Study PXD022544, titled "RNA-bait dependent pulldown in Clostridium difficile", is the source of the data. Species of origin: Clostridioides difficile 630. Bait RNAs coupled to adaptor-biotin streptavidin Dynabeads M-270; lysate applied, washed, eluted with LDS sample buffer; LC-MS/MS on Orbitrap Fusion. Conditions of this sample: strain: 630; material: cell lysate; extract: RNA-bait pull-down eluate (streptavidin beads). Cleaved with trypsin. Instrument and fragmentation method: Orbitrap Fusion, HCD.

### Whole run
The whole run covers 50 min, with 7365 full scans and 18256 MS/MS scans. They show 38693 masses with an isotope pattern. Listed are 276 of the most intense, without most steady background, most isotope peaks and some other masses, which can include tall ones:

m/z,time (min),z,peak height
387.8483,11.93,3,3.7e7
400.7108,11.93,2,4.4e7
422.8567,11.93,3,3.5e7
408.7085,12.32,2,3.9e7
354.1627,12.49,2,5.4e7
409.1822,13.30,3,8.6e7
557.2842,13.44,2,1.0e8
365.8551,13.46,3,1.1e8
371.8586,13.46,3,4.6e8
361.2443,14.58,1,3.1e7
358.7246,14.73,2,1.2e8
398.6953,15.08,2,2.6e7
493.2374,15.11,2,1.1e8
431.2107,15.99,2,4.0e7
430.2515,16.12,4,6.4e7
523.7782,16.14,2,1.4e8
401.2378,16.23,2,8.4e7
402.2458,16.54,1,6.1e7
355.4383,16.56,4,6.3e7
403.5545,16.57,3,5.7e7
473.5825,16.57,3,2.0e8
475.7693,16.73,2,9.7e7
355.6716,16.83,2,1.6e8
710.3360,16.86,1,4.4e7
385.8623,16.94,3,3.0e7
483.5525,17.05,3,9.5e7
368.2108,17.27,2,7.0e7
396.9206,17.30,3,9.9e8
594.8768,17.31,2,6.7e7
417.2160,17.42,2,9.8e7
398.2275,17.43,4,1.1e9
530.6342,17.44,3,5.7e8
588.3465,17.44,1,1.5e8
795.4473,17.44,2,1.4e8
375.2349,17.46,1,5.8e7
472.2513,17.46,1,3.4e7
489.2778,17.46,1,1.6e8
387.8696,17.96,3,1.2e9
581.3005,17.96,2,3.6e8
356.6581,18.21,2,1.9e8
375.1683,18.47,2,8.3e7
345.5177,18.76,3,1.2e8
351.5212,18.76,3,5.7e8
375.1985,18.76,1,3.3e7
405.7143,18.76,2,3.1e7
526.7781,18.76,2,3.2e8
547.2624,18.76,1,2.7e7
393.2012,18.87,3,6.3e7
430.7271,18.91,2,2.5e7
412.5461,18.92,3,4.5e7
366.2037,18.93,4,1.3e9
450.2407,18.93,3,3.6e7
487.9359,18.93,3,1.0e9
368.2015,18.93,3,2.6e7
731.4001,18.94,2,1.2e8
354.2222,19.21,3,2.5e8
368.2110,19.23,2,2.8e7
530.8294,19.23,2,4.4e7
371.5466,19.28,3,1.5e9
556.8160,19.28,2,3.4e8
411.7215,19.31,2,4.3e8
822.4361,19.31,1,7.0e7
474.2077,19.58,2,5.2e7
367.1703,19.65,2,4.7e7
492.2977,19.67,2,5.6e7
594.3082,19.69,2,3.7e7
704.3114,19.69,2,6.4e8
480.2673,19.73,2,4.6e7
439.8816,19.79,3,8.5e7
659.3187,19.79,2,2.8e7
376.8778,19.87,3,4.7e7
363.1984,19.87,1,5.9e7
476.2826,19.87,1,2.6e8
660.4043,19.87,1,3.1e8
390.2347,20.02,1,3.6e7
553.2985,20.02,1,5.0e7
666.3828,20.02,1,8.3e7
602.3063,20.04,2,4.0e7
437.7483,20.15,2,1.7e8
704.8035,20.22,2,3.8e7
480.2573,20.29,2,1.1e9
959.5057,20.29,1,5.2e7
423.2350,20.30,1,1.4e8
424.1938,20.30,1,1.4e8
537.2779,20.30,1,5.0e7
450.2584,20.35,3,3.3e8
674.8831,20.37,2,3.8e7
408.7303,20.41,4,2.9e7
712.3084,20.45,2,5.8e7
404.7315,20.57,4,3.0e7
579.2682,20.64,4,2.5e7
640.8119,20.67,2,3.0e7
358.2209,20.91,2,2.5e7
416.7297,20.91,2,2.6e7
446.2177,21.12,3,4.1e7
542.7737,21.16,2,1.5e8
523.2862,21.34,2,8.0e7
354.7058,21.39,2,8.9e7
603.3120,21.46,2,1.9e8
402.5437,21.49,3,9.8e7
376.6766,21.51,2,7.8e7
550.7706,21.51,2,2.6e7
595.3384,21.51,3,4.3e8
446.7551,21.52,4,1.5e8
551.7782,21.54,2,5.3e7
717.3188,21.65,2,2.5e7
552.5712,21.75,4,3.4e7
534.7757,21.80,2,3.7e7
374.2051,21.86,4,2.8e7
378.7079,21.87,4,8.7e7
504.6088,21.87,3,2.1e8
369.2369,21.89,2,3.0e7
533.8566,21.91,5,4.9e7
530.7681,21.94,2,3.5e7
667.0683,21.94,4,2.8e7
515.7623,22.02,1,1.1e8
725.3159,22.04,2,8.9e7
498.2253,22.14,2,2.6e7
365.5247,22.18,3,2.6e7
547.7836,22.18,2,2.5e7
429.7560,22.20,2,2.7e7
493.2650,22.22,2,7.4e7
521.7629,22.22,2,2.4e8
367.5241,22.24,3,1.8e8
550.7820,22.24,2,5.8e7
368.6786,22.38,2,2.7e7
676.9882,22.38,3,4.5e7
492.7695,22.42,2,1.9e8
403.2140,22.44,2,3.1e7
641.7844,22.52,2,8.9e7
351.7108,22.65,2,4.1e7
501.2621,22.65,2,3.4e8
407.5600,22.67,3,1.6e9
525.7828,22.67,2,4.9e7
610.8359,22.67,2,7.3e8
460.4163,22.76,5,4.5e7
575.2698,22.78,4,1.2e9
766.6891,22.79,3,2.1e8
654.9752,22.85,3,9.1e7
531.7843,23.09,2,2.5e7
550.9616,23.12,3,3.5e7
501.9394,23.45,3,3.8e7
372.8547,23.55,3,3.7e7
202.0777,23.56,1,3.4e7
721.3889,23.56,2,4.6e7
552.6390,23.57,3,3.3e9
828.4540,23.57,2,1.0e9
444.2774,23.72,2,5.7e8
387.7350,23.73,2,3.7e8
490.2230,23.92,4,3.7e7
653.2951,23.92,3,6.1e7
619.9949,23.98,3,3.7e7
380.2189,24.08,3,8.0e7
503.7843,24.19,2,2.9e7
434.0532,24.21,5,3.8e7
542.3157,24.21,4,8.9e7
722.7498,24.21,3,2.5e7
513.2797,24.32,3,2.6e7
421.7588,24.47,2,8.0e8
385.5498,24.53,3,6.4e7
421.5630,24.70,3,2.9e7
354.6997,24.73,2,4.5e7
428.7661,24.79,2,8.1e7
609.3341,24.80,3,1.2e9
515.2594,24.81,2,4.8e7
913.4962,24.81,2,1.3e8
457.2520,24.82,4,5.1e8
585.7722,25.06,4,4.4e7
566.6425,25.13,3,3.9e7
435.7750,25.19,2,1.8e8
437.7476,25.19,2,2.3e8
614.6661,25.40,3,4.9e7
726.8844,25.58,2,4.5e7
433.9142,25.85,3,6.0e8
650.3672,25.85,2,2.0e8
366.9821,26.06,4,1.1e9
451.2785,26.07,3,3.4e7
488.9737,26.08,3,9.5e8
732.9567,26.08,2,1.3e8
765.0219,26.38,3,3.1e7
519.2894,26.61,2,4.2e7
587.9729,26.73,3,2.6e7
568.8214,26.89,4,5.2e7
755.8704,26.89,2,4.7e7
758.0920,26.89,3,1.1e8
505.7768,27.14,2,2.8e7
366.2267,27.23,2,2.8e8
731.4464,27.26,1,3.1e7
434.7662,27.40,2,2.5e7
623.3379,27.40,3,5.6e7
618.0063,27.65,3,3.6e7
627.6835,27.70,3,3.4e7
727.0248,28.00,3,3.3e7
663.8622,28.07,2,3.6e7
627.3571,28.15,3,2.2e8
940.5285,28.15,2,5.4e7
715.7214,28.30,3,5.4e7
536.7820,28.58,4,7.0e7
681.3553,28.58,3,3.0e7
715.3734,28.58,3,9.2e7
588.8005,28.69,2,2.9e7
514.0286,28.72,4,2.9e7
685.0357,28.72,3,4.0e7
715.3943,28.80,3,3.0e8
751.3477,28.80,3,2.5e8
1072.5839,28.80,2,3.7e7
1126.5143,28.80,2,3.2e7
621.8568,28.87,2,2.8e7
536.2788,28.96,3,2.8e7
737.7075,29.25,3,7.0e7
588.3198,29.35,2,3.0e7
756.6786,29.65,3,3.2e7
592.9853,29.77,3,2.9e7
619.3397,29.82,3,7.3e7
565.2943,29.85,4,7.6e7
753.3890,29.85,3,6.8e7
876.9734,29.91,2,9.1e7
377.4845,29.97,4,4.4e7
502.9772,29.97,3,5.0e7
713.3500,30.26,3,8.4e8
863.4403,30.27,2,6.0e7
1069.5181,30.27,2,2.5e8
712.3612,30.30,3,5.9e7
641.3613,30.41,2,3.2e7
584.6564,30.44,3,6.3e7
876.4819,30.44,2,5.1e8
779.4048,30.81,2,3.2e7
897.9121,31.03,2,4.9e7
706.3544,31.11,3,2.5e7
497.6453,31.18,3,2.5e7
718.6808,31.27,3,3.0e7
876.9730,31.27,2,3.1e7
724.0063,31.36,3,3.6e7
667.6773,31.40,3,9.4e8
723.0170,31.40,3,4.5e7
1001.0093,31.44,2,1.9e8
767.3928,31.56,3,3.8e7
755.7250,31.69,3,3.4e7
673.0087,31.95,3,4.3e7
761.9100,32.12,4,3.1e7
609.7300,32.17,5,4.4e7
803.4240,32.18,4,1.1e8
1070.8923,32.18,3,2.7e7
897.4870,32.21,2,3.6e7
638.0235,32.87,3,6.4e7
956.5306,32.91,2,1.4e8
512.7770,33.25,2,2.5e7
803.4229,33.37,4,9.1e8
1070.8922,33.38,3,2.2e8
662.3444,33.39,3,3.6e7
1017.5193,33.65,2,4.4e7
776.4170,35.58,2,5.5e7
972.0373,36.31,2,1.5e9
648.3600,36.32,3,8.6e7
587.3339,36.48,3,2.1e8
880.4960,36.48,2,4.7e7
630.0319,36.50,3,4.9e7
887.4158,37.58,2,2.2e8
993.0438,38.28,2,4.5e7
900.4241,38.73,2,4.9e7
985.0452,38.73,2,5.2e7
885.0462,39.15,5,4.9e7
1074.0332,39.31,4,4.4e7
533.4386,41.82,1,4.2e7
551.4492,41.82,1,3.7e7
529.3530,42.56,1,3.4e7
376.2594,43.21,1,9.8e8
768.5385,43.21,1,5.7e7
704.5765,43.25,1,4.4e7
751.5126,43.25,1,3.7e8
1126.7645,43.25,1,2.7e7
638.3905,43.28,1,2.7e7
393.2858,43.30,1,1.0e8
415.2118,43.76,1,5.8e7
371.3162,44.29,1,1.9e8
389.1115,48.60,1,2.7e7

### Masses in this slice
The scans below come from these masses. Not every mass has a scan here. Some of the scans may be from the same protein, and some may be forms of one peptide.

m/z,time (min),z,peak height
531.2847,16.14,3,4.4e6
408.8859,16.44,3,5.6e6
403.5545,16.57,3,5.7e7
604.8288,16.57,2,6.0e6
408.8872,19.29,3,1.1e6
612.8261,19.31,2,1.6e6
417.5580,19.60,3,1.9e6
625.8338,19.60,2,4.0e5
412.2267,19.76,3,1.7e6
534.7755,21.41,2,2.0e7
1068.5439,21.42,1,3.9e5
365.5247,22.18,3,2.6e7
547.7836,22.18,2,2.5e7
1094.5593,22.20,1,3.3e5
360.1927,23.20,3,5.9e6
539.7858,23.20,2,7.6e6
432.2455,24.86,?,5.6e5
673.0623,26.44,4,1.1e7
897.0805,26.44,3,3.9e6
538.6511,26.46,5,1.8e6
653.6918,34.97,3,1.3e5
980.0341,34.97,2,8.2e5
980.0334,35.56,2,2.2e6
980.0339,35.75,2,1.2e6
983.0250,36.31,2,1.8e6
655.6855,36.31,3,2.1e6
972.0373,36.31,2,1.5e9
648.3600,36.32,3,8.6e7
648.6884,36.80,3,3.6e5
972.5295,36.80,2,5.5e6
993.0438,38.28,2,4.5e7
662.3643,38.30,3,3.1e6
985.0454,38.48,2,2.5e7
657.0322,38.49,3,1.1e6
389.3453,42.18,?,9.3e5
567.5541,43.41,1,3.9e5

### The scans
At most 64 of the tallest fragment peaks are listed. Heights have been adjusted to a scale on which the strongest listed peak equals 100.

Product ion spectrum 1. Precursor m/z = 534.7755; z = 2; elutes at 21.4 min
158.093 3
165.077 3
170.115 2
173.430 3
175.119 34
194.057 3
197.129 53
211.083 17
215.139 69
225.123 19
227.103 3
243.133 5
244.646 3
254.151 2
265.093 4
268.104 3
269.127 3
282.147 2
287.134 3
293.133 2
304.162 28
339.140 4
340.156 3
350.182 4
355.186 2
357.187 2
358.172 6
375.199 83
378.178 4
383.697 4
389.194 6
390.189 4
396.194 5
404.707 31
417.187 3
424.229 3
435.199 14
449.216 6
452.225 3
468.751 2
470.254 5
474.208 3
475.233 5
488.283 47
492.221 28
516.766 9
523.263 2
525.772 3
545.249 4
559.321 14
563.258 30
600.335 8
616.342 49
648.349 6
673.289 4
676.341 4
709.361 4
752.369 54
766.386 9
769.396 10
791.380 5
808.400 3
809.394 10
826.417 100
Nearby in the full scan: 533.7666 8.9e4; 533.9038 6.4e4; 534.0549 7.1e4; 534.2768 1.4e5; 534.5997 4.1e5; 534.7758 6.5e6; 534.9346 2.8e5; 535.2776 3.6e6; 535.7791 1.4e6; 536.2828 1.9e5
Call: EIGH(+15.99)GALAER
Confidence: high, 90%
Protein: Polyribonucleotide nucleotidyltransferase (pnp, Q18BI4)
Fragment assignments: y1-NH3 = 158.093, y1 = 175.119, int. GH(+15.99) = 211.083, a2 = 215.139, b2-H2O = 225.123, b2 = 243.133, int. GH(+15.99)G = 268.104, b3-H2O = 282.147, y2-NH3 = 287.134, y2 = 304.162, int. GH(+15.99)GA = 339.140, y3-H2O = 357.187, y3-NH3 = 358.172, y3 = 375.199, y8-H2O(2+) = 404.707, b4-H2O = 435.199, y9(2+) = 470.254, y4 = 488.283, b5-H2O = 492.221, parent-H2O(2+) = 525.772, y5 = 559.321, b6-H2O = 563.258, y6 = 616.342, b7-H2O = 676.341, y7-NH3 = 752.369, y7 = 769.396, y8-H2O = 808.400, y8-NH3 = 809.394, y8 = 826.417

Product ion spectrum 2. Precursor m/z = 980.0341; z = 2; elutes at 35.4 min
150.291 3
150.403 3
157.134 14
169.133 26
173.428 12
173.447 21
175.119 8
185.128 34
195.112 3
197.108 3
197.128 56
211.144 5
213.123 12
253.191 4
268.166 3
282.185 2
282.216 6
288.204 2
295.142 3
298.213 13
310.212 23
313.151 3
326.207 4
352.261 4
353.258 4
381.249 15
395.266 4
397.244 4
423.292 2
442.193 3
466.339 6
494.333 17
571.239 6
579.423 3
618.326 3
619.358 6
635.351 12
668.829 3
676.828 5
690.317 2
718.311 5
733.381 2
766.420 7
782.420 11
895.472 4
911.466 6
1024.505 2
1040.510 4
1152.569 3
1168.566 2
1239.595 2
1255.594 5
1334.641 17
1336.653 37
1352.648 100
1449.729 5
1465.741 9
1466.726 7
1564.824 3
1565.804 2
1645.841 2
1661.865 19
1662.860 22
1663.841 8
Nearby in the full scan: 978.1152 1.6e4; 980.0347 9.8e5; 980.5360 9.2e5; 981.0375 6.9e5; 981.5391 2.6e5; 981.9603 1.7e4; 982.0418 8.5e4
Call: ALLPVIPSQEEFP(+15.99)YAIR
Confidence: moderate, 70%
Protein: Polyribonucleotide nucleotidyltransferase (pnp, Q18BI4), if the peptide is right
Fragment assignments: a2 = 157.134, int. PV-CO = 169.133, y1 = 175.119, b2 = 185.128, int. PV = 197.128, int. LP = 211.144, y2 = 288.204, int. PSQ-H2O = 295.142, b3 = 298.213, int. LPV = 310.212, int. PSQ = 313.151, b4 = 395.266, int. VIPS = 397.244, int. PSQE = 442.193, a5 = 466.339, b5 = 494.333, int. PSQEE = 571.239, y5-NH3 = 618.326, y5 = 635.351, y11(2+) = 676.828, int. PSQEEF = 718.311, y6 = 782.420, y7 = 911.466, y8 = 1040.510, y9 = 1168.566, y10 = 1255.594, y11-H2O = 1334.641, y11 = 1352.648, y12 = 1465.741, y14 = 1661.865, y14 iso1 = 1662.860

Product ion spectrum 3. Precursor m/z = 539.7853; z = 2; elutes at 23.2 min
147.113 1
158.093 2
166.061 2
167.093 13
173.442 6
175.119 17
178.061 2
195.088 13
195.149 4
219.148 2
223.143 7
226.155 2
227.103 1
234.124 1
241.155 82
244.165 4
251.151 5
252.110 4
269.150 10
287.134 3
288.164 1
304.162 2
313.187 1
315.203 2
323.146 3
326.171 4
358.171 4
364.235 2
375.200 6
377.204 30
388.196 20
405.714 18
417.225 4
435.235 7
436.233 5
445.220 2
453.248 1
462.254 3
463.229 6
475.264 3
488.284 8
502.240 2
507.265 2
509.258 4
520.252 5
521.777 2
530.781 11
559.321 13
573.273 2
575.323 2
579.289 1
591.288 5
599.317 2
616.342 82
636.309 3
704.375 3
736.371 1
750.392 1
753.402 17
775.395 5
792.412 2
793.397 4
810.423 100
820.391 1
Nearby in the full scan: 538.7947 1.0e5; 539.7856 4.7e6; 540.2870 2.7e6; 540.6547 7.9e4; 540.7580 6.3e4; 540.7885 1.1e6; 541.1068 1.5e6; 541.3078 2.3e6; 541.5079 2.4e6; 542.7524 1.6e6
Relative to scan 1, the neutral mass is about 10.02 Da heavier. Recurring here: scan 1's y1, y2, y3, y4, y5 and y6.
Call: (+26.02)-EIGHGALAER
Confidence: high, 90%
Protein: Polyribonucleotide nucleotidyltransferase (pnp, Q18BI4)
Fragment assignments: y1-NH3 = 158.093, int. GH-CO = 167.093, y1 = 175.119, int. GH = 195.088, a2 = 241.155, int. GHG = 252.110, b2 = 269.150, y2-NH3 = 287.134, y2 = 304.162, int. GALA = 313.187, int. GHGA = 323.146, b3 = 326.171, y3-NH3 = 358.171, y3 = 375.200, y7(2+) = 377.204, y8(2+) = 405.714, a4 = 435.235, b4-H2O = 445.220, y9-H2O(2+) = 453.248, y9(2+) = 462.254, b4 = 463.229, y4 = 488.284, b5-H2O = 502.240, b5 = 520.252, parent-H2O(2+) = 530.781, y5 = 559.321, b6-H2O = 573.273, b6 = 591.288, y6-NH3 = 599.317, y6 = 616.342, b7 = 704.375, y7-NH3 = 736.371, y7 = 753.402, y8-H2O = 792.412, y8-NH3 = 793.397, y8 = 810.423

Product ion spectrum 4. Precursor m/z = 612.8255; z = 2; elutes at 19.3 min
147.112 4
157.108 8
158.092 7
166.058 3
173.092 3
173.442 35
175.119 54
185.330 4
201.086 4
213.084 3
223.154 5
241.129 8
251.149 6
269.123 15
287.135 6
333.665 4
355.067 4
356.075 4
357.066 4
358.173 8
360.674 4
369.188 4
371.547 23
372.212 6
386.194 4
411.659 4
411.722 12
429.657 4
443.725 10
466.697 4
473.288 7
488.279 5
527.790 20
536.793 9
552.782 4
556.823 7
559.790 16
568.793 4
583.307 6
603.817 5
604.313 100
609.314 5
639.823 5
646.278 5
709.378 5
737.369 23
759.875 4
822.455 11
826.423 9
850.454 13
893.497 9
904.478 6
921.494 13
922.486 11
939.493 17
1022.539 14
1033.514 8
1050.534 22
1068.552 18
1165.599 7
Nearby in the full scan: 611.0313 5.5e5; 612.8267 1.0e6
Compared with scan 1, the neutral mass is about 156.10 Da heavier. Shared peaks include that scan's y1, y4 and y8.
Call: REIGH(+15.99)GALAER
Confidence: moderate, 75%
Protein: Polyribonucleotide nucleotidyltransferase (pnp, Q18BI4), if the peptide is right
Fragment assignments: y1-H2O = 157.108, y1-NH3 = 158.092, int. AE-CO = 173.092, y1 = 175.119, int. AE = 201.086, b2-NH3 = 269.123, y2-NH3 = 287.135, b6(2+) = 333.665, y3-NH3 = 358.173, b7-NH3(2+) = 360.674, b7(2+) = 369.188, y4 = 488.279, parent-H2O(2+) = 603.817, parent-NH3(2+) = 604.313, b5 = 609.314, a7 = 709.378, b7 = 737.369, a8 = 822.455, y8 = 826.423, b8 = 850.454, a9 = 893.497, b9-NH3 = 904.478, b9 = 921.494, y9-NH3 = 922.486, y9 = 939.493, a10 = 1022.539, b10-NH3 = 1033.514, b10 = 1050.534, y10 = 1068.552

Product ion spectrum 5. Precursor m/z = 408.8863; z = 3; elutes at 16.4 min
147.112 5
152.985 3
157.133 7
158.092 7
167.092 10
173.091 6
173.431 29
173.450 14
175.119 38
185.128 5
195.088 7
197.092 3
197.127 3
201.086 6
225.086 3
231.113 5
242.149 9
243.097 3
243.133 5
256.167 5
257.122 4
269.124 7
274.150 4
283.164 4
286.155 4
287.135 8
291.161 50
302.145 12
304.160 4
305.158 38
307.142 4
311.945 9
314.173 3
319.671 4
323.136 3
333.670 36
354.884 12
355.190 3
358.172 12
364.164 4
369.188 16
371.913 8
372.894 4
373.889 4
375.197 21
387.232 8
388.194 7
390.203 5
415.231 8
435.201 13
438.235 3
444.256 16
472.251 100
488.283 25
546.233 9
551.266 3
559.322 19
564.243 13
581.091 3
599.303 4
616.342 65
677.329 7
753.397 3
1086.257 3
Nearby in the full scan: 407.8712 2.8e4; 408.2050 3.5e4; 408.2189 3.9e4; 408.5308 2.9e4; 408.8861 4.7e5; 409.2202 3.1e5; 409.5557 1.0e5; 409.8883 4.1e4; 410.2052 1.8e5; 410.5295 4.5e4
Call: no peptide assigned

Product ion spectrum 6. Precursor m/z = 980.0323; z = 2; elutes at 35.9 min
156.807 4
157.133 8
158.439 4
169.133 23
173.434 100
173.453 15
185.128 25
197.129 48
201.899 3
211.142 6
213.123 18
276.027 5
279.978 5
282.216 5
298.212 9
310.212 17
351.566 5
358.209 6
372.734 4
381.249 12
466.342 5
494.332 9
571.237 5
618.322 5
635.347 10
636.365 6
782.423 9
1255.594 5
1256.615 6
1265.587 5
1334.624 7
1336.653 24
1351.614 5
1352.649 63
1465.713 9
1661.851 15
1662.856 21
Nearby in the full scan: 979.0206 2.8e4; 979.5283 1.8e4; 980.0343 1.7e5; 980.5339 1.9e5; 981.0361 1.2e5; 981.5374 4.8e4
Call: ALLPVIPSQEEFP(+15.99)YAIR
Confidence: very low, 35%
Protein: Polyribonucleotide nucleotidyltransferase (pnp, Q18BI4), if the peptide is right
Fragment assignments: a2 = 157.133, b2 = 185.128, b3 = 298.212, int. LPV = 310.212, b5 = 494.332, int. PSQEE = 571.237, y5-NH3 = 618.322, y5 = 635.347, y6 = 782.423, y10 = 1255.594, y11-H2O = 1334.624, y11 = 1352.649, y12 = 1465.713, y14 = 1661.851, y14 iso1 = 1662.856

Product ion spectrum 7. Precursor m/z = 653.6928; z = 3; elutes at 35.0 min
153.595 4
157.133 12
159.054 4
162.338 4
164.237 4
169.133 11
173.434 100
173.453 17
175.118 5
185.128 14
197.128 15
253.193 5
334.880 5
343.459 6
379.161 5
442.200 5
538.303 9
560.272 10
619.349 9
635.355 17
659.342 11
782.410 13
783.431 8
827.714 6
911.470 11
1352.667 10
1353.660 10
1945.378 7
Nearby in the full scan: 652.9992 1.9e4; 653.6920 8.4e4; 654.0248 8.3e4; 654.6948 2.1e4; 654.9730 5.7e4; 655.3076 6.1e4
Call: ALLPVIPSQEEFP(+15.99)YAIR
Confidence: very low, 25%
Protein: Polyribonucleotide nucleotidyltransferase (pnp, Q18BI4), if the peptide is right
Fragment assignments: a2 = 157.133, y1 = 175.118, b2 = 185.128, y5 = 635.355, y6 = 782.410, y7 = 911.470, y11 = 1352.667, y11 iso1 = 1353.660

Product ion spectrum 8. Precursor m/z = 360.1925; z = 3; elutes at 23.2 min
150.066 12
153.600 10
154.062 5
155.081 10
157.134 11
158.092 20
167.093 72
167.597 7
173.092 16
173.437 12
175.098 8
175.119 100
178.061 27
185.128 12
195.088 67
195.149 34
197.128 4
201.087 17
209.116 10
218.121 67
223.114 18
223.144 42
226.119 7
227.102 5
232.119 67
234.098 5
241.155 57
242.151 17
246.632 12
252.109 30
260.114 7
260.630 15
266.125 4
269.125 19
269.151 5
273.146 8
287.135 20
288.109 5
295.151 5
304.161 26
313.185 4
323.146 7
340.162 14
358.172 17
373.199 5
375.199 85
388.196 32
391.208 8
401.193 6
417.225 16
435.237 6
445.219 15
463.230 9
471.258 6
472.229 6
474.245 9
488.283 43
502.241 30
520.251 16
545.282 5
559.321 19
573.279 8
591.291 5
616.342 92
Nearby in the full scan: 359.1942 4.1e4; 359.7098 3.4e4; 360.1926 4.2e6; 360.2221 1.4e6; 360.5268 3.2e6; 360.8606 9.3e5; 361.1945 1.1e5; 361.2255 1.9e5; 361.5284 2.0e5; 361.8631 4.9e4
Same neutral mass as scan 3, in a different charge state and at about the same time. Recurring here: that scan's b5, b6, y1, y2, y3, y4, y5 and y6.
Call: (+26.02)-EIGHGALAER
Confidence: high, 85%
Protein: Polyribonucleotide nucleotidyltransferase (pnp, Q18BI4)
Fragment assignments: int. AL-CO = 157.134, y1-NH3 = 158.092, int. GH-CO = 167.093, int. AE-CO = 173.092, y1 = 175.119, int. AL = 185.128, int. GH = 195.088, int. AE = 201.087, b4-H2O(2+) = 223.114, b4(2+) = 232.119, a2 = 241.155, int. GAL = 242.151, int. GHG = 252.109, b5(2+) = 260.630, int. HGA = 266.125, b2 = 269.151, y2-NH3 = 287.135, y2 = 304.161, int. GALA = 313.185, int. GHGA = 323.146, y3-NH3 = 358.172, y3 = 375.199, a4 = 435.237, b4-H2O = 445.219, b4 = 463.230, y4-NH3 = 471.258, y4 = 488.283, b5-H2O = 502.241, b5 = 520.251, y5 = 559.321, b6-H2O = 573.279, b6 = 591.291, y6 = 616.342

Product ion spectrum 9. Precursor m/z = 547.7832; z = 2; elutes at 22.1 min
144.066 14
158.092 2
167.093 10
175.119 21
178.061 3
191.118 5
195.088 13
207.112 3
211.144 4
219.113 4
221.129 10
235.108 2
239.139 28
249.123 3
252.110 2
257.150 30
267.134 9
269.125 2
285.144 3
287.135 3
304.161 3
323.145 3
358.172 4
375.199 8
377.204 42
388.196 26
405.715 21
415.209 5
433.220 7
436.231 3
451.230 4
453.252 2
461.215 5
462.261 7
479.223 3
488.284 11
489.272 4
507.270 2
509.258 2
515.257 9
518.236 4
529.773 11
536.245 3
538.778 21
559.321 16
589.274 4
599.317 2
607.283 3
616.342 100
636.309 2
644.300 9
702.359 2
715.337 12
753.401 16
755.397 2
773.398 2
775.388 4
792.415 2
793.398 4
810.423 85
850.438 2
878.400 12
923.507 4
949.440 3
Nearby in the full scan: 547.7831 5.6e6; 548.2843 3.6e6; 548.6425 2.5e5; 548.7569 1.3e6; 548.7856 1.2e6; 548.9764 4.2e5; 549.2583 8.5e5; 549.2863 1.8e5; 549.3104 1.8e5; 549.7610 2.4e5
Against scan 3, the neutral mass is about 16.00 Da heavier. The peaks in common include scan 3's y4, y5, y6, y7, y7(2+), y8, y8(2+) and y9(2+). Shifted by that mass: that scan's b2 to 285.144, b4 to 479.223, b5 to 536.245, b6 to 607.283.
Call: (+42.01)-EIGHGALAER
Confidence: high, 90%
Protein: Polyribonucleotide nucleotidyltransferase (pnp, Q18BI4)
Fragment assignments: a1 = 144.066, y1-NH3 = 158.092, int. GH-CO = 167.093, y1 = 175.119, int. GH = 195.088, int. GHG = 252.110, a2 = 257.150, b2-H2O = 267.134, b2 = 285.144, y2-NH3 = 287.135, y2 = 304.161, int. GHGA = 323.145, y3-NH3 = 358.172, y3 = 375.199, y7(2+) = 377.204, y8(2+) = 405.715, a4 = 451.230, y9-H2O(2+) = 453.252, b4-H2O = 461.215, y9(2+) = 462.261, b4 = 479.223, y4 = 488.284, b5-H2O = 518.236, b5 = 536.245, parent-H2O(2+) = 538.778, y5 = 559.321, b6-H2O = 589.274, y6-NH3 = 599.317, b6 = 607.283, y6 = 616.342, b7-H2O = 702.359, y7 = 753.401, b8-H2O = 773.398, y8-H2O = 792.415, y8-NH3 = 793.398, y8 = 810.423, y9 = 923.507

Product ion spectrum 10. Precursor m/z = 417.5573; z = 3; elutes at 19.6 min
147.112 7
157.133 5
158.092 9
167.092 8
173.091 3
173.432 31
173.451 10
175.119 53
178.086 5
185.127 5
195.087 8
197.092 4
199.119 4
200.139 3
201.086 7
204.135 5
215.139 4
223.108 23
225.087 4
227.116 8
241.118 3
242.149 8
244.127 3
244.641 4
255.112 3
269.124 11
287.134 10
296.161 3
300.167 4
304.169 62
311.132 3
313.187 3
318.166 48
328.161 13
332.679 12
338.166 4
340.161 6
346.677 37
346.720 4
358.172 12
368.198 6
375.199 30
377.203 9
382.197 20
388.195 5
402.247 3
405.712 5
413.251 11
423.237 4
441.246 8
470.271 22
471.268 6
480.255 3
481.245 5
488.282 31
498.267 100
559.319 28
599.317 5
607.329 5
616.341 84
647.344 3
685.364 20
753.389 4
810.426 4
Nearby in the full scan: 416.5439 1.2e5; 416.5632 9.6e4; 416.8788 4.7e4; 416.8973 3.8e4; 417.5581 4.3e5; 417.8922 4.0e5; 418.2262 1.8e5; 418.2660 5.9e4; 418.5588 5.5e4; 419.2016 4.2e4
Compared with scan 9, the neutral mass is about 156.10 Da heavier. Shared peaks include that scan's y1, y3, y4, y5, y6, y7(2+), y8 and y8(2+). Shifted by that mass: that scan's b2 to 441.246 (b3 here).
Call: (+42.01)-REIGHGALAER
Confidence: high, 90%
Protein: Polyribonucleotide nucleotidyltransferase (pnp, Q18BI4)
Fragment assignments: int. AL-CO = 157.133, y1-NH3 = 158.092, int. GH-CO = 167.092, int. AE-CO = 173.091, y1 = 175.119, int. AL = 185.127, int. GH = 195.087, b1 = 199.119, int. AE = 201.086, int. GAL = 242.149, y2-NH3 = 287.134, a2 = 300.167, b2-NH3 = 311.132, int. GALA = 313.187, b5(2+) = 318.166, b2 = 328.161, b6-NH3(2+) = 338.166, b6(2+) = 346.677, y3-NH3 = 358.172, y7-H2O(2+) = 368.198, y3 = 375.199, y7(2+) = 377.203, b7(2+) = 382.197, y8(2+) = 405.712, a3 = 413.251, b3-H2O = 423.237, b3 = 441.246, y4-H2O = 470.271, b4-H2O = 480.255, b4-NH3 = 481.245, y4 = 488.282, b4 = 498.267, y5 = 559.319, y6-NH3 = 599.317, y6 = 616.341, y8 = 810.426

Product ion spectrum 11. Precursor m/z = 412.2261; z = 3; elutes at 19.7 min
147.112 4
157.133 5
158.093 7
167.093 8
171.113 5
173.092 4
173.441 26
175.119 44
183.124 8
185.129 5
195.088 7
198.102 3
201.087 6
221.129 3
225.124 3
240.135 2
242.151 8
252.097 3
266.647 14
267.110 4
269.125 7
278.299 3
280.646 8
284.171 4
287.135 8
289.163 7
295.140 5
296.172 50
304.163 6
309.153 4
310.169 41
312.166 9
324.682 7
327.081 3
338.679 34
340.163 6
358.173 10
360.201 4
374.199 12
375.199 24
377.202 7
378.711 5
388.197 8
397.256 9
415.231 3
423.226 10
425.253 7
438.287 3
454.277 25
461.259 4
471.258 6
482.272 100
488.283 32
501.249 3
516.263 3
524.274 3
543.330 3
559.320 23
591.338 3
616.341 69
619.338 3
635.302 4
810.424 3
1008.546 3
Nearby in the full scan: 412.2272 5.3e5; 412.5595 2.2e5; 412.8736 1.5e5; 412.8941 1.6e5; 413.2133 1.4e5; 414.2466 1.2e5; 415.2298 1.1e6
Against scan 3, the neutral mass is about 156.10 Da heavier. Recurring here: that scan's y1, y2, y3, y4, y5, y6, y7(2+) and y8. Shifted by that mass: scan 3's b2 to 425.253 (b3 here), b3 to 482.272 (b4 here), b4 to 619.338 (b5 here).
Call: (+26.02)-REIGHGALAER
Confidence: high, 85%
Protein: Polyribonucleotide nucleotidyltransferase (pnp, Q18BI4)
Fragment assignments: int. AL-CO = 157.133, y1-NH3 = 158.093, int. GH-CO = 167.093, int. IG = 171.113, int. AE-CO = 173.092, y1 = 175.119, b1 = 183.124, int. AL = 185.129, int. GH = 195.088, int. AE = 201.087, int. GAL = 242.151, a2 = 284.171, y2-NH3 = 287.135, b2-NH3 = 295.140, y2 = 304.163, b5(2+) = 310.169, b2 = 312.166, b6(2+) = 338.679, y3-NH3 = 358.173, b7(2+) = 374.199, y3 = 375.199, y7(2+) = 377.202, a3 = 397.256, b3 = 425.253, a4 = 454.277, y4-NH3 = 471.258, b4 = 482.272, y4 = 488.283, y5 = 559.320, a5 = 591.338, y6 = 616.341, b5 = 619.338, y8 = 810.424

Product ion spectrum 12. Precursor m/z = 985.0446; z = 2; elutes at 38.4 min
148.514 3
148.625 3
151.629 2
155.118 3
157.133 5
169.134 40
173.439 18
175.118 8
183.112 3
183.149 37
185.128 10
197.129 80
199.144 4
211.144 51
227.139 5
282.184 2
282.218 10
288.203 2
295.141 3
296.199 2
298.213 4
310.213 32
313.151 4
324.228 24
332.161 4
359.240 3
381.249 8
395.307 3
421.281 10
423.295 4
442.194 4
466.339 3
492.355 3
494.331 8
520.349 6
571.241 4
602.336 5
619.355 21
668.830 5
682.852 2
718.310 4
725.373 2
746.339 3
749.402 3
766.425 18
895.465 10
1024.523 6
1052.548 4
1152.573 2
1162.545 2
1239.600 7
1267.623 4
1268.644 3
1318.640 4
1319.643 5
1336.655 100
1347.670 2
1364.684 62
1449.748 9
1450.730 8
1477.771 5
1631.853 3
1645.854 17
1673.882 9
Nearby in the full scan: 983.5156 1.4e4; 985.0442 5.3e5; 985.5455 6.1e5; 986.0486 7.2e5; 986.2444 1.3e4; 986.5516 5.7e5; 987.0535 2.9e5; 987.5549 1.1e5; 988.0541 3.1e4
Call: (+26.02)-ALLPVIPSQEEFPYAIR
Confidence: moderate, 80%
Protein: Polyribonucleotide nucleotidyltransferase (pnp, Q18BI4), if the peptide is right
Fragment assignments: int. AI-CO = 157.133, int. PV-CO = 169.134, y1 = 175.118, a2 = 183.149, int. AI = 185.128, int. PV = 197.129, b2 = 211.144, y2 = 288.203, int. PSQ-H2O = 295.141, int. LPV = 310.213, int. PSQ = 313.151, b3 = 324.228, int. PYA = 332.161, y3 = 359.240, b4 = 421.281, int. LLPV = 423.295, int. PSQE = 442.194, a5 = 492.355, b5 = 520.349, y5-NH3 = 602.336, y5 = 619.355, y11(2+) = 668.830, y12(2+) = 725.373, y6-NH3 = 749.402, y6 = 766.425, y7 = 895.465, y9 = 1152.573, y10 = 1239.600, y11-H2O = 1318.640, y11-H2O iso1 = 1319.643, y11 = 1336.655, y12 = 1449.748, y14 = 1645.854

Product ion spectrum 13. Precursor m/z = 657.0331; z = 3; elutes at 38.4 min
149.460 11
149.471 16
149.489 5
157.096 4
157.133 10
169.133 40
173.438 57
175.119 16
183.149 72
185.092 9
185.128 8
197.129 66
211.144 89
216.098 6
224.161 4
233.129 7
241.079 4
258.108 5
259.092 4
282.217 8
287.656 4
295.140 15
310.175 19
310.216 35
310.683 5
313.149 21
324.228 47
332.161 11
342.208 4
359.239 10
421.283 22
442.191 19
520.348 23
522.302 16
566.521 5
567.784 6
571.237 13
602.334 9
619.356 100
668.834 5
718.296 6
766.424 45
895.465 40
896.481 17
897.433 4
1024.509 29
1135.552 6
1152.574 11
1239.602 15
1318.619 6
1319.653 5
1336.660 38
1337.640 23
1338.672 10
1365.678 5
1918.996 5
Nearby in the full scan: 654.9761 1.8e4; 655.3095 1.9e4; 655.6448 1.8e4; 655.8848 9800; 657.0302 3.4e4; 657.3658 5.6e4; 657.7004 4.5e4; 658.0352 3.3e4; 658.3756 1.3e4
Call: (+26.02)-ALLPVIPSQEEFPYAIR
Confidence: high, 85%
Protein: Polyribonucleotide nucleotidyltransferase (pnp, Q18BI4)
Fragment assignments: int. PS-CO = 157.096, int. AI-CO = 157.133, int. PV-CO = 169.133, y1 = 175.119, a2 = 183.149, int. PS = 185.092, int. AI = 185.128, int. PV = 197.129, b2 = 211.144, int. SQ = 216.098, int. QE = 258.108, int. EE = 259.092, int. PSQ-H2O = 295.140, int. PSQ = 313.149, b3 = 324.228, int. PYA = 332.161, y3-NH3 = 342.208, y3 = 359.239, b4 = 421.283, int. PSQE = 442.191, b5 = 520.348, y4 = 522.302, y9-H2O(2+) = 567.784, int. PSQEE = 571.237, y5-NH3 = 602.334, y5 = 619.356, y11(2+) = 668.834, y6 = 766.424, y7 = 895.465, y8 = 1024.509, y9-NH3 = 1135.552, y9 = 1152.574, y10 = 1239.602, y11 = 1336.660

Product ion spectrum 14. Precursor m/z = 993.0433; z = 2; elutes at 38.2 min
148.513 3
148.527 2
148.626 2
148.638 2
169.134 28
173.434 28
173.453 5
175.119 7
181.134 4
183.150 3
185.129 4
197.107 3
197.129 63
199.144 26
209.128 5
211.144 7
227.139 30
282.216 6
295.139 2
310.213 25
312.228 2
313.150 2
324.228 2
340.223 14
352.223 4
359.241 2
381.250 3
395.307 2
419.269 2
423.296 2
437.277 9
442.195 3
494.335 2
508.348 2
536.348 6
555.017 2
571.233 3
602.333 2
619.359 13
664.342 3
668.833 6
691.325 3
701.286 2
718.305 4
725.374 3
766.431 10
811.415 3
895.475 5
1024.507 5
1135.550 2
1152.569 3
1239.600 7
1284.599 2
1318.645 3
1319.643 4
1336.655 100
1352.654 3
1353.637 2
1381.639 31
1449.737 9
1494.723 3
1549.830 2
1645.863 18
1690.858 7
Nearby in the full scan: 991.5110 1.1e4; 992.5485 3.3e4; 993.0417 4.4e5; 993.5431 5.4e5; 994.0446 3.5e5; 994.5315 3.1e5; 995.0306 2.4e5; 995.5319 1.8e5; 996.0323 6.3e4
Against scan 13, this peptide measures about 15.99 Da heavier. The peaks in common include scan 13's y5, y6, y7, y8, y9, y10, y11 and y11(2+). Shifted by that mass: that scan's b2 to 227.139, b3 to 340.223, b4 to 437.277, b5 to 536.348.
Call: (+42.01)-ALLPVIPSQEEFPYAIR
Confidence: high, 85%
Protein: Polyribonucleotide nucleotidyltransferase (pnp, Q18BI4)
Fragment assignments: int. PV-CO = 169.134, y1 = 175.119, int. LP-CO = 183.150, int. AI = 185.129, int. PV = 197.129, a2 = 199.144, b2-H2O = 209.128, int. LP = 211.144, b2 = 227.139, int. PSQ-H2O = 295.139, int. LPV = 310.213, a3 = 312.228, int. PSQ = 313.150, int. LLP = 324.228, b3 = 340.223, y3 = 359.241, b4-H2O = 419.269, int. LLPV = 423.296, b4 = 437.277, int. PSQE = 442.195, a5 = 508.348, b5 = 536.348, int. PSQEE = 571.233, y5-NH3 = 602.333, y5 = 619.359, y11(2+) = 668.833, int. PSQEEF = 718.305, y12(2+) = 725.374, y6 = 766.431, y7 = 895.475, y8 = 1024.507, y9-NH3 = 1135.550, y9 = 1152.569, y10 = 1239.600, y11-H2O = 1318.645, y11-H2O iso1 = 1319.643, y11 = 1336.655, y12 = 1449.737, y14 = 1645.863

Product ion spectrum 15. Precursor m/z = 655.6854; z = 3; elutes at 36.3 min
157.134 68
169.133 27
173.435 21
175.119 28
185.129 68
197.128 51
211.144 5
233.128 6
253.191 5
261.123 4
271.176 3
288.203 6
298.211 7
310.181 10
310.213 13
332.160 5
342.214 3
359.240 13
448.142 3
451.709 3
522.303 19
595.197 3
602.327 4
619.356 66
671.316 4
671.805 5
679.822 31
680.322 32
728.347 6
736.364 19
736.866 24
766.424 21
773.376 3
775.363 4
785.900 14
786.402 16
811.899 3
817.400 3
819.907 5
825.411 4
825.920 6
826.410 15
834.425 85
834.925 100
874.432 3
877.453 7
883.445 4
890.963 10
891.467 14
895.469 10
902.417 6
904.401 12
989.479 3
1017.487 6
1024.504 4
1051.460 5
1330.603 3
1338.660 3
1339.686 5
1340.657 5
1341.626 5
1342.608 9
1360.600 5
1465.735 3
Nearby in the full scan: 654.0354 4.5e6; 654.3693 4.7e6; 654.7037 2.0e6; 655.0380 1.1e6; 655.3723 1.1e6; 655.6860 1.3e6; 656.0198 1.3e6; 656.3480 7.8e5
Compared with scan 13, this peptide measures about 4.04 Da lighter. The peaks in common include that scan's y1, y3, y4, y5, y6 and y7.
Call: ALLPVIPSQEEFPYAIR and a sodium ion in place of a proton (+21.982 Da), position not fixed by the fragments
Confidence: high, 90%
Protein: Polyribonucleotide nucleotidyltransferase (pnp, Q18BI4)
Fragment assignments: a2 = 157.134, int. PV-CO = 169.133, y1 = 175.119, b2 = 185.129, int. PV = 197.128, int. LP = 211.144, int. PY-CO = 233.128, int. PY = 261.123, y2-NH3 = 271.176, y2 = 288.203, b3 = 298.211, y5(2+) = 310.181, int. LPV = 310.213, int. PYA = 332.160, y3-NH3 = 342.214, y3 = 359.240, y4 = 522.303, y5-NH3 = 602.327, y5 = 619.356, y11(2+) = 679.822, y11(2+) iso1 = 680.322, y12(2+) = 736.364, y12(2+) iso1 = 736.866, y6 = 766.424, y13(2+) = 785.900, y13(2+) iso1 = 786.402, y14-H2O(2+) = 825.411, y14-H2O(2+) iso1 = 825.920, y14(2+) = 834.425, y14(2+) iso1 = 834.925, y7-H2O = 877.453, y15(2+) = 890.963, y15(2+) iso1 = 891.467, y7 = 895.469

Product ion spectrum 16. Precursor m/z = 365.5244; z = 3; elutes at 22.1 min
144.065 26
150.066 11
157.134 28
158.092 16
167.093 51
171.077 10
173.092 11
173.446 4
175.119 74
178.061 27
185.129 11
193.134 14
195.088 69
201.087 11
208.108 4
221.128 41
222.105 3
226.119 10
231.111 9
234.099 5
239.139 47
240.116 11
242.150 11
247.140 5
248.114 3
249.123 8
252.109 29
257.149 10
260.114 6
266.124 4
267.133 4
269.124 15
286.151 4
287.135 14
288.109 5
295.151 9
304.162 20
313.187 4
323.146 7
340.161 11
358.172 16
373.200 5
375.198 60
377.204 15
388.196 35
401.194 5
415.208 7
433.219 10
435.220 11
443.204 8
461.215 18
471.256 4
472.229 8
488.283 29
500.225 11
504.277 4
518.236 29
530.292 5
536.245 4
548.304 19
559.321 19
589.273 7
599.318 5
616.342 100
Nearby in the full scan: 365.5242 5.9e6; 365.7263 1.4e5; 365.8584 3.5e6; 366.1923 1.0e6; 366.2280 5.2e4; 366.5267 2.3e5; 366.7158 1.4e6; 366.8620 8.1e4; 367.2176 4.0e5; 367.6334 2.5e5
Same neutral mass as scan 9, at another charge and at about the same time. Recurring here: scan 9's b5, y1, y2, y3, y4, y5, y6 and y7(2+).
Call: (+42.01)-EIGHGALAER
Confidence: high, 85%
Protein: Polyribonucleotide nucleotidyltransferase (pnp, Q18BI4)
Fragment assignments: a1 = 144.065, int. AL-CO = 157.134, y1-NH3 = 158.092, int. GH-CO = 167.093, int. AE-CO = 173.092, y1 = 175.119, int. AL = 185.129, int. GH = 195.088, int. AE = 201.087, b4-H2O(2+) = 231.111, b4(2+) = 240.116, int. GAL = 242.150, int. GHG = 252.109, a2 = 257.149, int. HGA = 266.124, b2-H2O = 267.133, y2-H2O = 286.151, y2-NH3 = 287.135, y2 = 304.162, int. GALA = 313.187, int. GHGA = 323.146, y3-NH3 = 358.172, y3 = 375.198, y7(2+) = 377.204, b4-H2O = 461.215, y4-NH3 = 471.256, y4 = 488.283, b5-H2O = 518.236, b5 = 536.245, y5 = 559.321, b6-H2O = 589.273, y6-NH3 = 599.318, y6 = 616.342

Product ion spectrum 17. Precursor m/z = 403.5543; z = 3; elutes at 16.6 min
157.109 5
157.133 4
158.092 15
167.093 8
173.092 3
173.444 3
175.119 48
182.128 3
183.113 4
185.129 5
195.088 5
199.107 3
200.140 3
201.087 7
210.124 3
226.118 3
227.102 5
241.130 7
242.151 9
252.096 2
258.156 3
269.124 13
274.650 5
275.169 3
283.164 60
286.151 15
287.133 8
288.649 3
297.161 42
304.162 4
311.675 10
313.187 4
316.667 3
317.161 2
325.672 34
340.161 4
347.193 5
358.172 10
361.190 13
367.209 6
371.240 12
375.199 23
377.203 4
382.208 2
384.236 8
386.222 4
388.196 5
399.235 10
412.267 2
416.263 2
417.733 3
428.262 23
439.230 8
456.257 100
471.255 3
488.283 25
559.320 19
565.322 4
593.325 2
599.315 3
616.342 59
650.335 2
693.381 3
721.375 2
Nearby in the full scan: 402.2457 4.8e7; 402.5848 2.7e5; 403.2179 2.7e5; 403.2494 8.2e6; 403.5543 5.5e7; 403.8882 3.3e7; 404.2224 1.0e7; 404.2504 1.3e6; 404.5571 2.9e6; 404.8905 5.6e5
Compared with scan 11, the neutral mass is about 26.02 Da lighter. Shared peaks include scan 11's y1, y2, y3, y4, y5, y6 and y7(2+). Moved by the same mass, divided by the ion's charge: that scan's b2 to 286.151, b3 to 399.235, b4 to 456.257, b5(2+) to 297.161, b6(2+) to 325.672.
Call: REIGHGALAER
Confidence: very high, 99%
Protein: Polyribonucleotide nucleotidyltransferase (pnp, Q18BI4)
Fragment assignments: y1-H2O = 157.109, int. AL-CO = 157.133, y1-NH3 = 158.092, int. GH-CO = 167.093, int. AE-CO = 173.092, y1 = 175.119, int. AL = 185.129, int. GH = 195.088, int. AE = 201.087, int. GAL = 242.151, a2 = 258.156, b2-NH3 = 269.124, b2 = 286.151, y2-NH3 = 287.133, b5-NH3(2+) = 288.649, b5(2+) = 297.161, y2 = 304.162, int. GALA = 313.187, b6-H2O(2+) = 316.667, b6-NH3(2+) = 317.161, b6(2+) = 325.672, y3-NH3 = 358.172, b7(2+) = 361.190, a3 = 371.240, y3 = 375.199, y7(2+) = 377.203, b3-NH3 = 382.208, b3 = 399.235, b8(2+) = 417.733, a4 = 428.262, b4-NH3 = 439.230, b4 = 456.257, y4-NH3 = 471.255, y4 = 488.283, y5 = 559.320, y6-NH3 = 599.315, y6 = 616.342, b6 = 650.335, a7 = 693.381, b7 = 721.375

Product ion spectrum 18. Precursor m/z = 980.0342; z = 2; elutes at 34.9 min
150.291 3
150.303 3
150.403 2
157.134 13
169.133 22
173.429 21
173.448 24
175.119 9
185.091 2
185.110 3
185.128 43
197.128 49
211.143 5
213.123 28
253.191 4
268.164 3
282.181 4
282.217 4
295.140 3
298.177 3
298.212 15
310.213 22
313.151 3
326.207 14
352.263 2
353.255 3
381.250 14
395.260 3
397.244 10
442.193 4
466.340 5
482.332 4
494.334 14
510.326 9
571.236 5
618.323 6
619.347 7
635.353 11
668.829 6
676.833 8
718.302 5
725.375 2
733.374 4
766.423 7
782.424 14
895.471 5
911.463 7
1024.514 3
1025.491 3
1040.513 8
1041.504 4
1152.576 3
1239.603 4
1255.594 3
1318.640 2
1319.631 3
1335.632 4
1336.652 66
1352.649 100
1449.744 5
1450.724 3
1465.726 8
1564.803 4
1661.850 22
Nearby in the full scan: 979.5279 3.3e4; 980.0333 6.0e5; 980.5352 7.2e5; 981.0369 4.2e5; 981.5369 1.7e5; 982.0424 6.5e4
Call: ALLPVIPSQEEFP(+15.99)YAIR
Confidence: low, 45%
Lower-ranked matches: ALLPVIP(+15.99)SQEEFPYAIR (very low, 10%)
The fragments leave the site open.
Protein: Polyribonucleotide nucleotidyltransferase (pnp, Q18BI4), if the peptide is right
Fragment assignments, assuming the first: a2 = 157.134, int. PV-CO = 169.133, y1 = 175.119, int. PS = 185.091, b2 = 185.128, int. PV = 197.128, int. LP = 211.143, int. PSQ-H2O = 295.140, int. IPS = 298.177, b3 = 298.212, int. LPV = 310.213, int. PSQ = 313.151, b4 = 395.260, int. VIPS = 397.244, int. PSQE = 442.193, a5 = 466.340, b5 = 494.334, int. PSQEE = 571.236, y5-NH3 = 618.323, y5 = 635.353, y11(2+) = 676.833, int. PSQEEF = 718.302, y12(2+) = 733.374, y6 = 782.424, y7 = 911.463, y8 = 1040.513, y10 = 1255.594, y11-NH3 = 1335.632, y11 = 1352.649, y12 = 1465.726, y13 = 1564.803, y14 = 1661.850

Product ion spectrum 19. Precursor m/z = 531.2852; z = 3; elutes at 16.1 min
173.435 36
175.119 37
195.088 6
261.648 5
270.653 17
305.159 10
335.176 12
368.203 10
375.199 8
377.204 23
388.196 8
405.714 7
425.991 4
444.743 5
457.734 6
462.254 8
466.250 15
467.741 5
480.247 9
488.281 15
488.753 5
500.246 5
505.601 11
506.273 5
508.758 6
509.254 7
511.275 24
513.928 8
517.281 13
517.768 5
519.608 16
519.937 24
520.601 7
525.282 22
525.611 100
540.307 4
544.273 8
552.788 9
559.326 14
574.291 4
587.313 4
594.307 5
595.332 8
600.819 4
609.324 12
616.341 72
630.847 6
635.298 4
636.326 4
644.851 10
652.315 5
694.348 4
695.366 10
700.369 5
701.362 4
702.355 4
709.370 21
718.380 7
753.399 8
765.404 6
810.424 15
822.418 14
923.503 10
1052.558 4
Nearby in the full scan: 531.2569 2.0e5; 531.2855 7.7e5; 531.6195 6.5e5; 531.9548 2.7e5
Against scan 1, the neutral mass is about 523.30 Da heavier. Recurring here: that scan's y1, y3, y4, y5 and y6.
Call: GP(+15.99)GRREIGHGALAER
Confidence: low, 60%
Protein: Polyribonucleotide nucleotidyltransferase (pnp, Q18BI4), if the peptide is right
Fragment assignments: y1 = 175.119, int. GH = 195.088, b5-H2O(2+) = 261.648, b5(2+) = 270.653, b6(2+) = 335.176, y7-H2O(2+) = 368.203, y3 = 375.199, y7(2+) = 377.204, y8(2+) = 405.714, y9(2+) = 462.254, b9-NH3(2+) = 480.247, y4 = 488.281, b9(2+) = 488.753, b10-NH3(2+) = 508.758, y10-H2O(2+) = 517.768, parent-H2O(3+) = 525.282, parent-NH3(3+) = 525.611, b5 = 540.307, b11-NH3(2+) = 544.273, b11(2+) = 552.788, y5 = 559.326, b12-NH3(2+) = 600.819, b12(2+) = 609.324, y6 = 616.341, b13-NH3(2+) = 636.326, b13(2+) = 644.851, b6-NH3 = 652.315, b14-H2O(2+) = 700.369, b14(2+) = 709.370, y7 = 753.399, b7-NH3 = 765.404, y8 = 810.424, b8-NH3 = 822.418, y9 = 923.503, y10 = 1052.558

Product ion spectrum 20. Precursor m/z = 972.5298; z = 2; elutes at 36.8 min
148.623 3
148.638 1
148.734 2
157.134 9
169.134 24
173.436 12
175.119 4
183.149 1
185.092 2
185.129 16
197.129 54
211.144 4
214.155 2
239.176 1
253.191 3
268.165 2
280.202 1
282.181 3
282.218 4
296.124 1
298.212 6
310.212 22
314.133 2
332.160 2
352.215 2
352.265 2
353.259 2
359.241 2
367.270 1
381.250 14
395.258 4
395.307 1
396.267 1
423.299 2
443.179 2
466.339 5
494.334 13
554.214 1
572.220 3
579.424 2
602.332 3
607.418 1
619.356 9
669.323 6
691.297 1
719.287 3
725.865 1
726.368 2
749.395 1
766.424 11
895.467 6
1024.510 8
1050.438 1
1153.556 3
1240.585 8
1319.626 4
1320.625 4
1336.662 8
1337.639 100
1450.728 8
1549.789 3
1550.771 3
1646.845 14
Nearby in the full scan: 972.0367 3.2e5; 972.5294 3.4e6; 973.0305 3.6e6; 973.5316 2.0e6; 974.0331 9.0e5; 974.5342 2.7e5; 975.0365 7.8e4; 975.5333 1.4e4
Relative to scan 15, this peptide measures about 20.99 Da lighter. Recurring here: scan 15's b2, b3, y1, y3, y5, y6 and y7. Shifted by that mass, divided by the ion's charge: that scan's y11(2+) to 669.323, y12(2+) to 725.865.
Call: ALLPVIPSQ(+0.98)EEFPYAIR
Confidence: very high, 99%
Protein: Polyribonucleotide nucleotidyltransferase (pnp, Q18BI4)
Fragment assignments: a2 = 157.134, int. PV-CO = 169.134, y1 = 175.119, int. LP-CO = 183.149, int. PS = 185.092, b2 = 185.129, int. PV = 197.129, int. LP = 211.144, b3-H2O = 280.202, int. PSQ(+0.98)-H2O = 296.124, b3 = 298.212, int. LPV = 310.212, int. PSQ(+0.98) = 314.133, int. PYA = 332.160, y3 = 359.241, int. LLPV = 423.299, int. PSQ(+0.98)E = 443.179, a5 = 466.339, b5 = 494.334, int. PSQ(+0.98)EE = 572.220, a6 = 579.424, y5-NH3 = 602.332, b6 = 607.418, y5 = 619.356, y11(2+) = 669.323, int. PSQ(+0.98)EEF = 719.287, y12(2+) = 725.865, y12(2+) iso1 = 726.368, y6-NH3 = 749.395, y6 = 766.424, y7 = 895.467, y8 = 1024.510, y9 = 1153.556, y10 = 1240.585, y11-H2O = 1319.626, y11-H2O iso1 = 1320.625, y11 = 1337.639, y12 = 1450.728, y13 = 1549.789, y14 = 1646.845

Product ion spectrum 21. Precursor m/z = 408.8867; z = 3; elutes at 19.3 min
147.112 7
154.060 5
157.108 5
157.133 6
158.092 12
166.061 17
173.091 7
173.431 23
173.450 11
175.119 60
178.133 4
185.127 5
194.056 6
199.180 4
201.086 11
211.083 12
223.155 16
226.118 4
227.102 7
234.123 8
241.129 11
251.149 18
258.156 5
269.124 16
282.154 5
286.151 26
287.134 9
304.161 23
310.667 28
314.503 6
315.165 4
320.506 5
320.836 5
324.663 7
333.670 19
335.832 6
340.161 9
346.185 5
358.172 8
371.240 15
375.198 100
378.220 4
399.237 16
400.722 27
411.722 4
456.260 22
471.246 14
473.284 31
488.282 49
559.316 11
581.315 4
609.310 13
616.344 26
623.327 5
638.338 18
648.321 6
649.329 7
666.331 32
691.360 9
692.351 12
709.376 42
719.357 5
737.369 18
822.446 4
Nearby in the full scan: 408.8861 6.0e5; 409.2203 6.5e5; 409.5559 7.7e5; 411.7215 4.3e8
Relative to scan 17, this peptide measures about 16.00 Da heavier. The peaks in common include scan 17's b3, b4, y1, y2, y3, y4, y5 and y6. Shifted by that mass, divided by the ion's charge: that scan's b6 to 666.331, b6(2+) to 333.670, b7 to 737.369.
Call: REIGH(+15.99)GALAER
Confidence: high, 90%
Protein: Polyribonucleotide nucleotidyltransferase (pnp, Q18BI4)
Fragment assignments: y1-H2O = 157.108, int. AL-CO = 157.133, y1-NH3 = 158.092, int. AE-CO = 173.091, y1 = 175.119, int. AL = 185.127, int. AE = 201.086, int. GH(+15.99) = 211.083, a2 = 258.156, b2-NH3 = 269.124, b2 = 286.151, y2-NH3 = 287.134, y2 = 304.161, b6-H2O(2+) = 324.663, b6(2+) = 333.670, y3-NH3 = 358.172, a3 = 371.240, y3 = 375.198, b3 = 399.237, b4 = 456.260, y4 = 488.282, y5 = 559.316, a5 = 581.315, b5 = 609.310, y6 = 616.344, a6 = 638.338, b6-H2O = 648.321, b6 = 666.331, a7 = 709.376, b7-H2O = 719.357, b7 = 737.369

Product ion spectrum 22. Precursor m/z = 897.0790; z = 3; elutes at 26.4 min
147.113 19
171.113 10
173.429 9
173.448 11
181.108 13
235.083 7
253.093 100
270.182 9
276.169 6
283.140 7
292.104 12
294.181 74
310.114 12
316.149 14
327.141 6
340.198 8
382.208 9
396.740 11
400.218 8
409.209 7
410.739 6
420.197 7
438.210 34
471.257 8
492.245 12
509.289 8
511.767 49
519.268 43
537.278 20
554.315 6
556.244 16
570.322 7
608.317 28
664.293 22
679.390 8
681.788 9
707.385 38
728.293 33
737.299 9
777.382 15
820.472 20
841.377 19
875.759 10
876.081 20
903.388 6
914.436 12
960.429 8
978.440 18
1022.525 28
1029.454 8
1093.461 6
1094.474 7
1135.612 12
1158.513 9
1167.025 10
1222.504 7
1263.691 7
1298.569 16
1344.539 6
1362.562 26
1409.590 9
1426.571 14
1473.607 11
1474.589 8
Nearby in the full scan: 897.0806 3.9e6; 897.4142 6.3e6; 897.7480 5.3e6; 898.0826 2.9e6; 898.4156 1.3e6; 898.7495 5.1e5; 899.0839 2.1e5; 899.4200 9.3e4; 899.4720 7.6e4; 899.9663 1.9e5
Call: HDGKVAVLSDIQGM(+15.99)EDHLGDM(+15.99)DFK
Confidence: very high, 99%
Protein: Polyribonucleotide nucleotidyltransferase (pnp, Q18BI4)
Fragment assignments: y1 = 147.113, int. VA = 171.113, b2-H2O = 235.083, b2 = 253.093, int. VAV = 270.182, y2-H2O = 276.169, b3-H2O = 292.104, y2 = 294.181, b3 = 310.114, int. LSD = 316.149, int. DGKV = 400.218, y3 = 409.209, b8(2+) = 410.739, b4-H2O = 420.197, b4 = 438.210, y4-CH4SO = 492.245, b10(2+) = 511.767, b5-H2O = 519.268, b5 = 537.278, y4 = 556.244, b6 = 608.317, y6-CH4SO = 664.293, a7 = 679.390, b7 = 707.385, y6 = 728.293, y7-CH4SO = 777.382, b8 = 820.472, y7 = 841.377, y8-CH4SO = 914.436, y8-H2O = 960.429, y8 = 978.440, b10 = 1022.525, y9 = 1093.461, y9 iso1 = 1094.474, b11 = 1135.612, y10-CH4SO = 1158.513, y10 = 1222.504, y12-CH4SO = 1362.562, y12 = 1426.571

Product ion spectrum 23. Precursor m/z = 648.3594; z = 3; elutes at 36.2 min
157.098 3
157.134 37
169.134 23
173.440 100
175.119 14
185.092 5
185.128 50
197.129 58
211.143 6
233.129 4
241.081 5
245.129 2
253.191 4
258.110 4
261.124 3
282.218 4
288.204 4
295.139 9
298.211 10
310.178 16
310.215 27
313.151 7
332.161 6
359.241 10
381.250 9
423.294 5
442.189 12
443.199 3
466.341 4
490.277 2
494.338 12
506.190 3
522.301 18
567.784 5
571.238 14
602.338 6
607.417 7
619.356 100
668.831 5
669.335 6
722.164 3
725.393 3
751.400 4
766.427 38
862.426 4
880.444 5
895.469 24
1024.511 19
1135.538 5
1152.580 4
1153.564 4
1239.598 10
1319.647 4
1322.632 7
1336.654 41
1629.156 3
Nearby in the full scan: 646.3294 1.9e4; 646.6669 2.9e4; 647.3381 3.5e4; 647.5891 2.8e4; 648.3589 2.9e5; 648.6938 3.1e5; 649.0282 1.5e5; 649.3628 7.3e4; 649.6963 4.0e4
Relative to scan 20, the neutral mass is about 0.99 Da lighter. Recurring here: scan 20's b5, b6, y1, y3, y5, y6, y7 and y8. Moved by the same mass, divided by the ion's charge: that scan's y9 to 1152.580, y10 to 1239.598, y11 to 1336.654, y11(2+) to 668.831.
Call: ALLPVIPSQEEFPYAIR
Confidence: very high, 99%
Protein: Polyribonucleotide nucleotidyltransferase (pnp, Q18BI4)
Fragment assignments: int. PS-CO = 157.098, a2 = 157.134, int. PV-CO = 169.134, y1 = 175.119, int. PS = 185.092, b2 = 185.128, int. PV = 197.129, int. LP = 211.143, int. PY-CO = 233.129, int. FP = 245.129, int. QE = 258.110, int. PY = 261.124, y2 = 288.204, int. PSQ-H2O = 295.139, b3 = 298.211, y5(2+) = 310.178, int. LPV = 310.215, int. PSQ = 313.151, int. PYA = 332.161, y3 = 359.241, int. LLPV = 423.294, a5 = 466.341, b5 = 494.338, y4 = 522.301, y9-H2O(2+) = 567.784, int. PSQEE = 571.238, b6 = 607.417, y5 = 619.356, y11(2+) = 668.831, y11(2+) iso1 = 669.335, y6 = 766.427, y7 = 895.469, y8 = 1024.511, y9-NH3 = 1135.538, y9 = 1152.580, y10 = 1239.598, y11 = 1336.654

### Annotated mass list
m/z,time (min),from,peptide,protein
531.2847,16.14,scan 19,GP(+15.99)GRREIGHGALAER (uncertain),"pnp, if the peptide is right"
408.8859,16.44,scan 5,unknown,-
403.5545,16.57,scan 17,REIGHGALAER,pnp
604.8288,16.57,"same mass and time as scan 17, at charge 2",REIGHGALAER,pnp
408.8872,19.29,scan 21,REIGH(+15.99)GALAER,pnp
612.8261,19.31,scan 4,REIGH(+15.99)GALAER (uncertain),"pnp, if the peptide is right"
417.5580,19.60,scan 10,(+42.01)-REIGHGALAER,pnp
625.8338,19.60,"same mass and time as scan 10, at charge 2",(+42.01)-REIGHGALAER,pnp
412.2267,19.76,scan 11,(+26.02)-REIGHGALAER,pnp
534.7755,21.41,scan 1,EIGH(+15.99)GALAER,pnp
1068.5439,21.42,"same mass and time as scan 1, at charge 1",EIGH(+15.99)GALAER,pnp
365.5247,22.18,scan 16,(+42.01)-EIGHGALAER,pnp
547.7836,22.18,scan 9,(+42.01)-EIGHGALAER,pnp
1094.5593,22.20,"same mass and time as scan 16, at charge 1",(+42.01)-EIGHGALAER,pnp
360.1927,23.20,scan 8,(+26.02)-EIGHGALAER,pnp
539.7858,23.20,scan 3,(+26.02)-EIGHGALAER,pnp
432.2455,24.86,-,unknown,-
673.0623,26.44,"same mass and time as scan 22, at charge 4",HDGKVAVLSDIQGM(+15.99)EDHLGDM(+15.99)DFK,pnp
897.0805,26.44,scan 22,HDGKVAVLSDIQGM(+15.99)EDHLGDM(+15.99)DFK,pnp
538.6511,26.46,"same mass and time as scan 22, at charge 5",HDGKVAVLSDIQGM(+15.99)EDHLGDM(+15.99)DFK,pnp
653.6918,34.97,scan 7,ALLPVIPSQEEFP(+15.99)YAIR (only a guess),"pnp, if the peptide is right"
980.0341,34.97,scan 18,ALLPVIPSQEEFP(+15.99)YAIR (only a guess),"pnp, if the peptide is right"
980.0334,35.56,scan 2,ALLPVIPSQEEFP(+15.99)YAIR (uncertain),"pnp, if the peptide is right"
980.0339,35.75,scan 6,ALLPVIPSQEEFP(+15.99)YAIR (only a guess),"pnp, if the peptide is right"
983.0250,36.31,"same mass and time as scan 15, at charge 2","ALLPVIPSQEEFPYAIR, carrying a sodium ion in place of a proton (+21.982 Da) at an undetermined site",pnp
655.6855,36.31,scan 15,ALLPVIPSQEEFPYAIR with a sodium ion in place of a proton (+21.982 Da) (unlocalised),pnp
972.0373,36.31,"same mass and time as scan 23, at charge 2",ALLPVIPSQEEFPYAIR,pnp
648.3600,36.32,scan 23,ALLPVIPSQEEFPYAIR,pnp
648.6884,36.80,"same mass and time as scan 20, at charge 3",ALLPVIPSQ(+0.98)EEFPYAIR,pnp
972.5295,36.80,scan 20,ALLPVIPSQ(+0.98)EEFPYAIR,pnp
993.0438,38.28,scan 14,(+42.01)-ALLPVIPSQEEFPYAIR,pnp
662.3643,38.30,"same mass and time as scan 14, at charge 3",(+42.01)-ALLPVIPSQEEFPYAIR,pnp
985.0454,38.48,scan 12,(+26.02)-ALLPVIPSQEEFPYAIR (uncertain),"pnp, if the peptide is right"
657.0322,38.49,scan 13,(+26.02)-ALLPVIPSQEEFPYAIR,pnp
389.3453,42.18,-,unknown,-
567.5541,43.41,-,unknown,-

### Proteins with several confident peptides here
- Scans 1, 3, 8, 9, 10, 11, 13, 14, 15, 16, 17, 20, 21, 22 and 23: 4 peptides of Polyribonucleotide nucleotidyltransferase (pnp, Q18BI4). These scans cover residues 401-428 and 473-496 of its 703 residues. Scans 2, 4, 6, 7, 12, 18 and 19 may belong here too.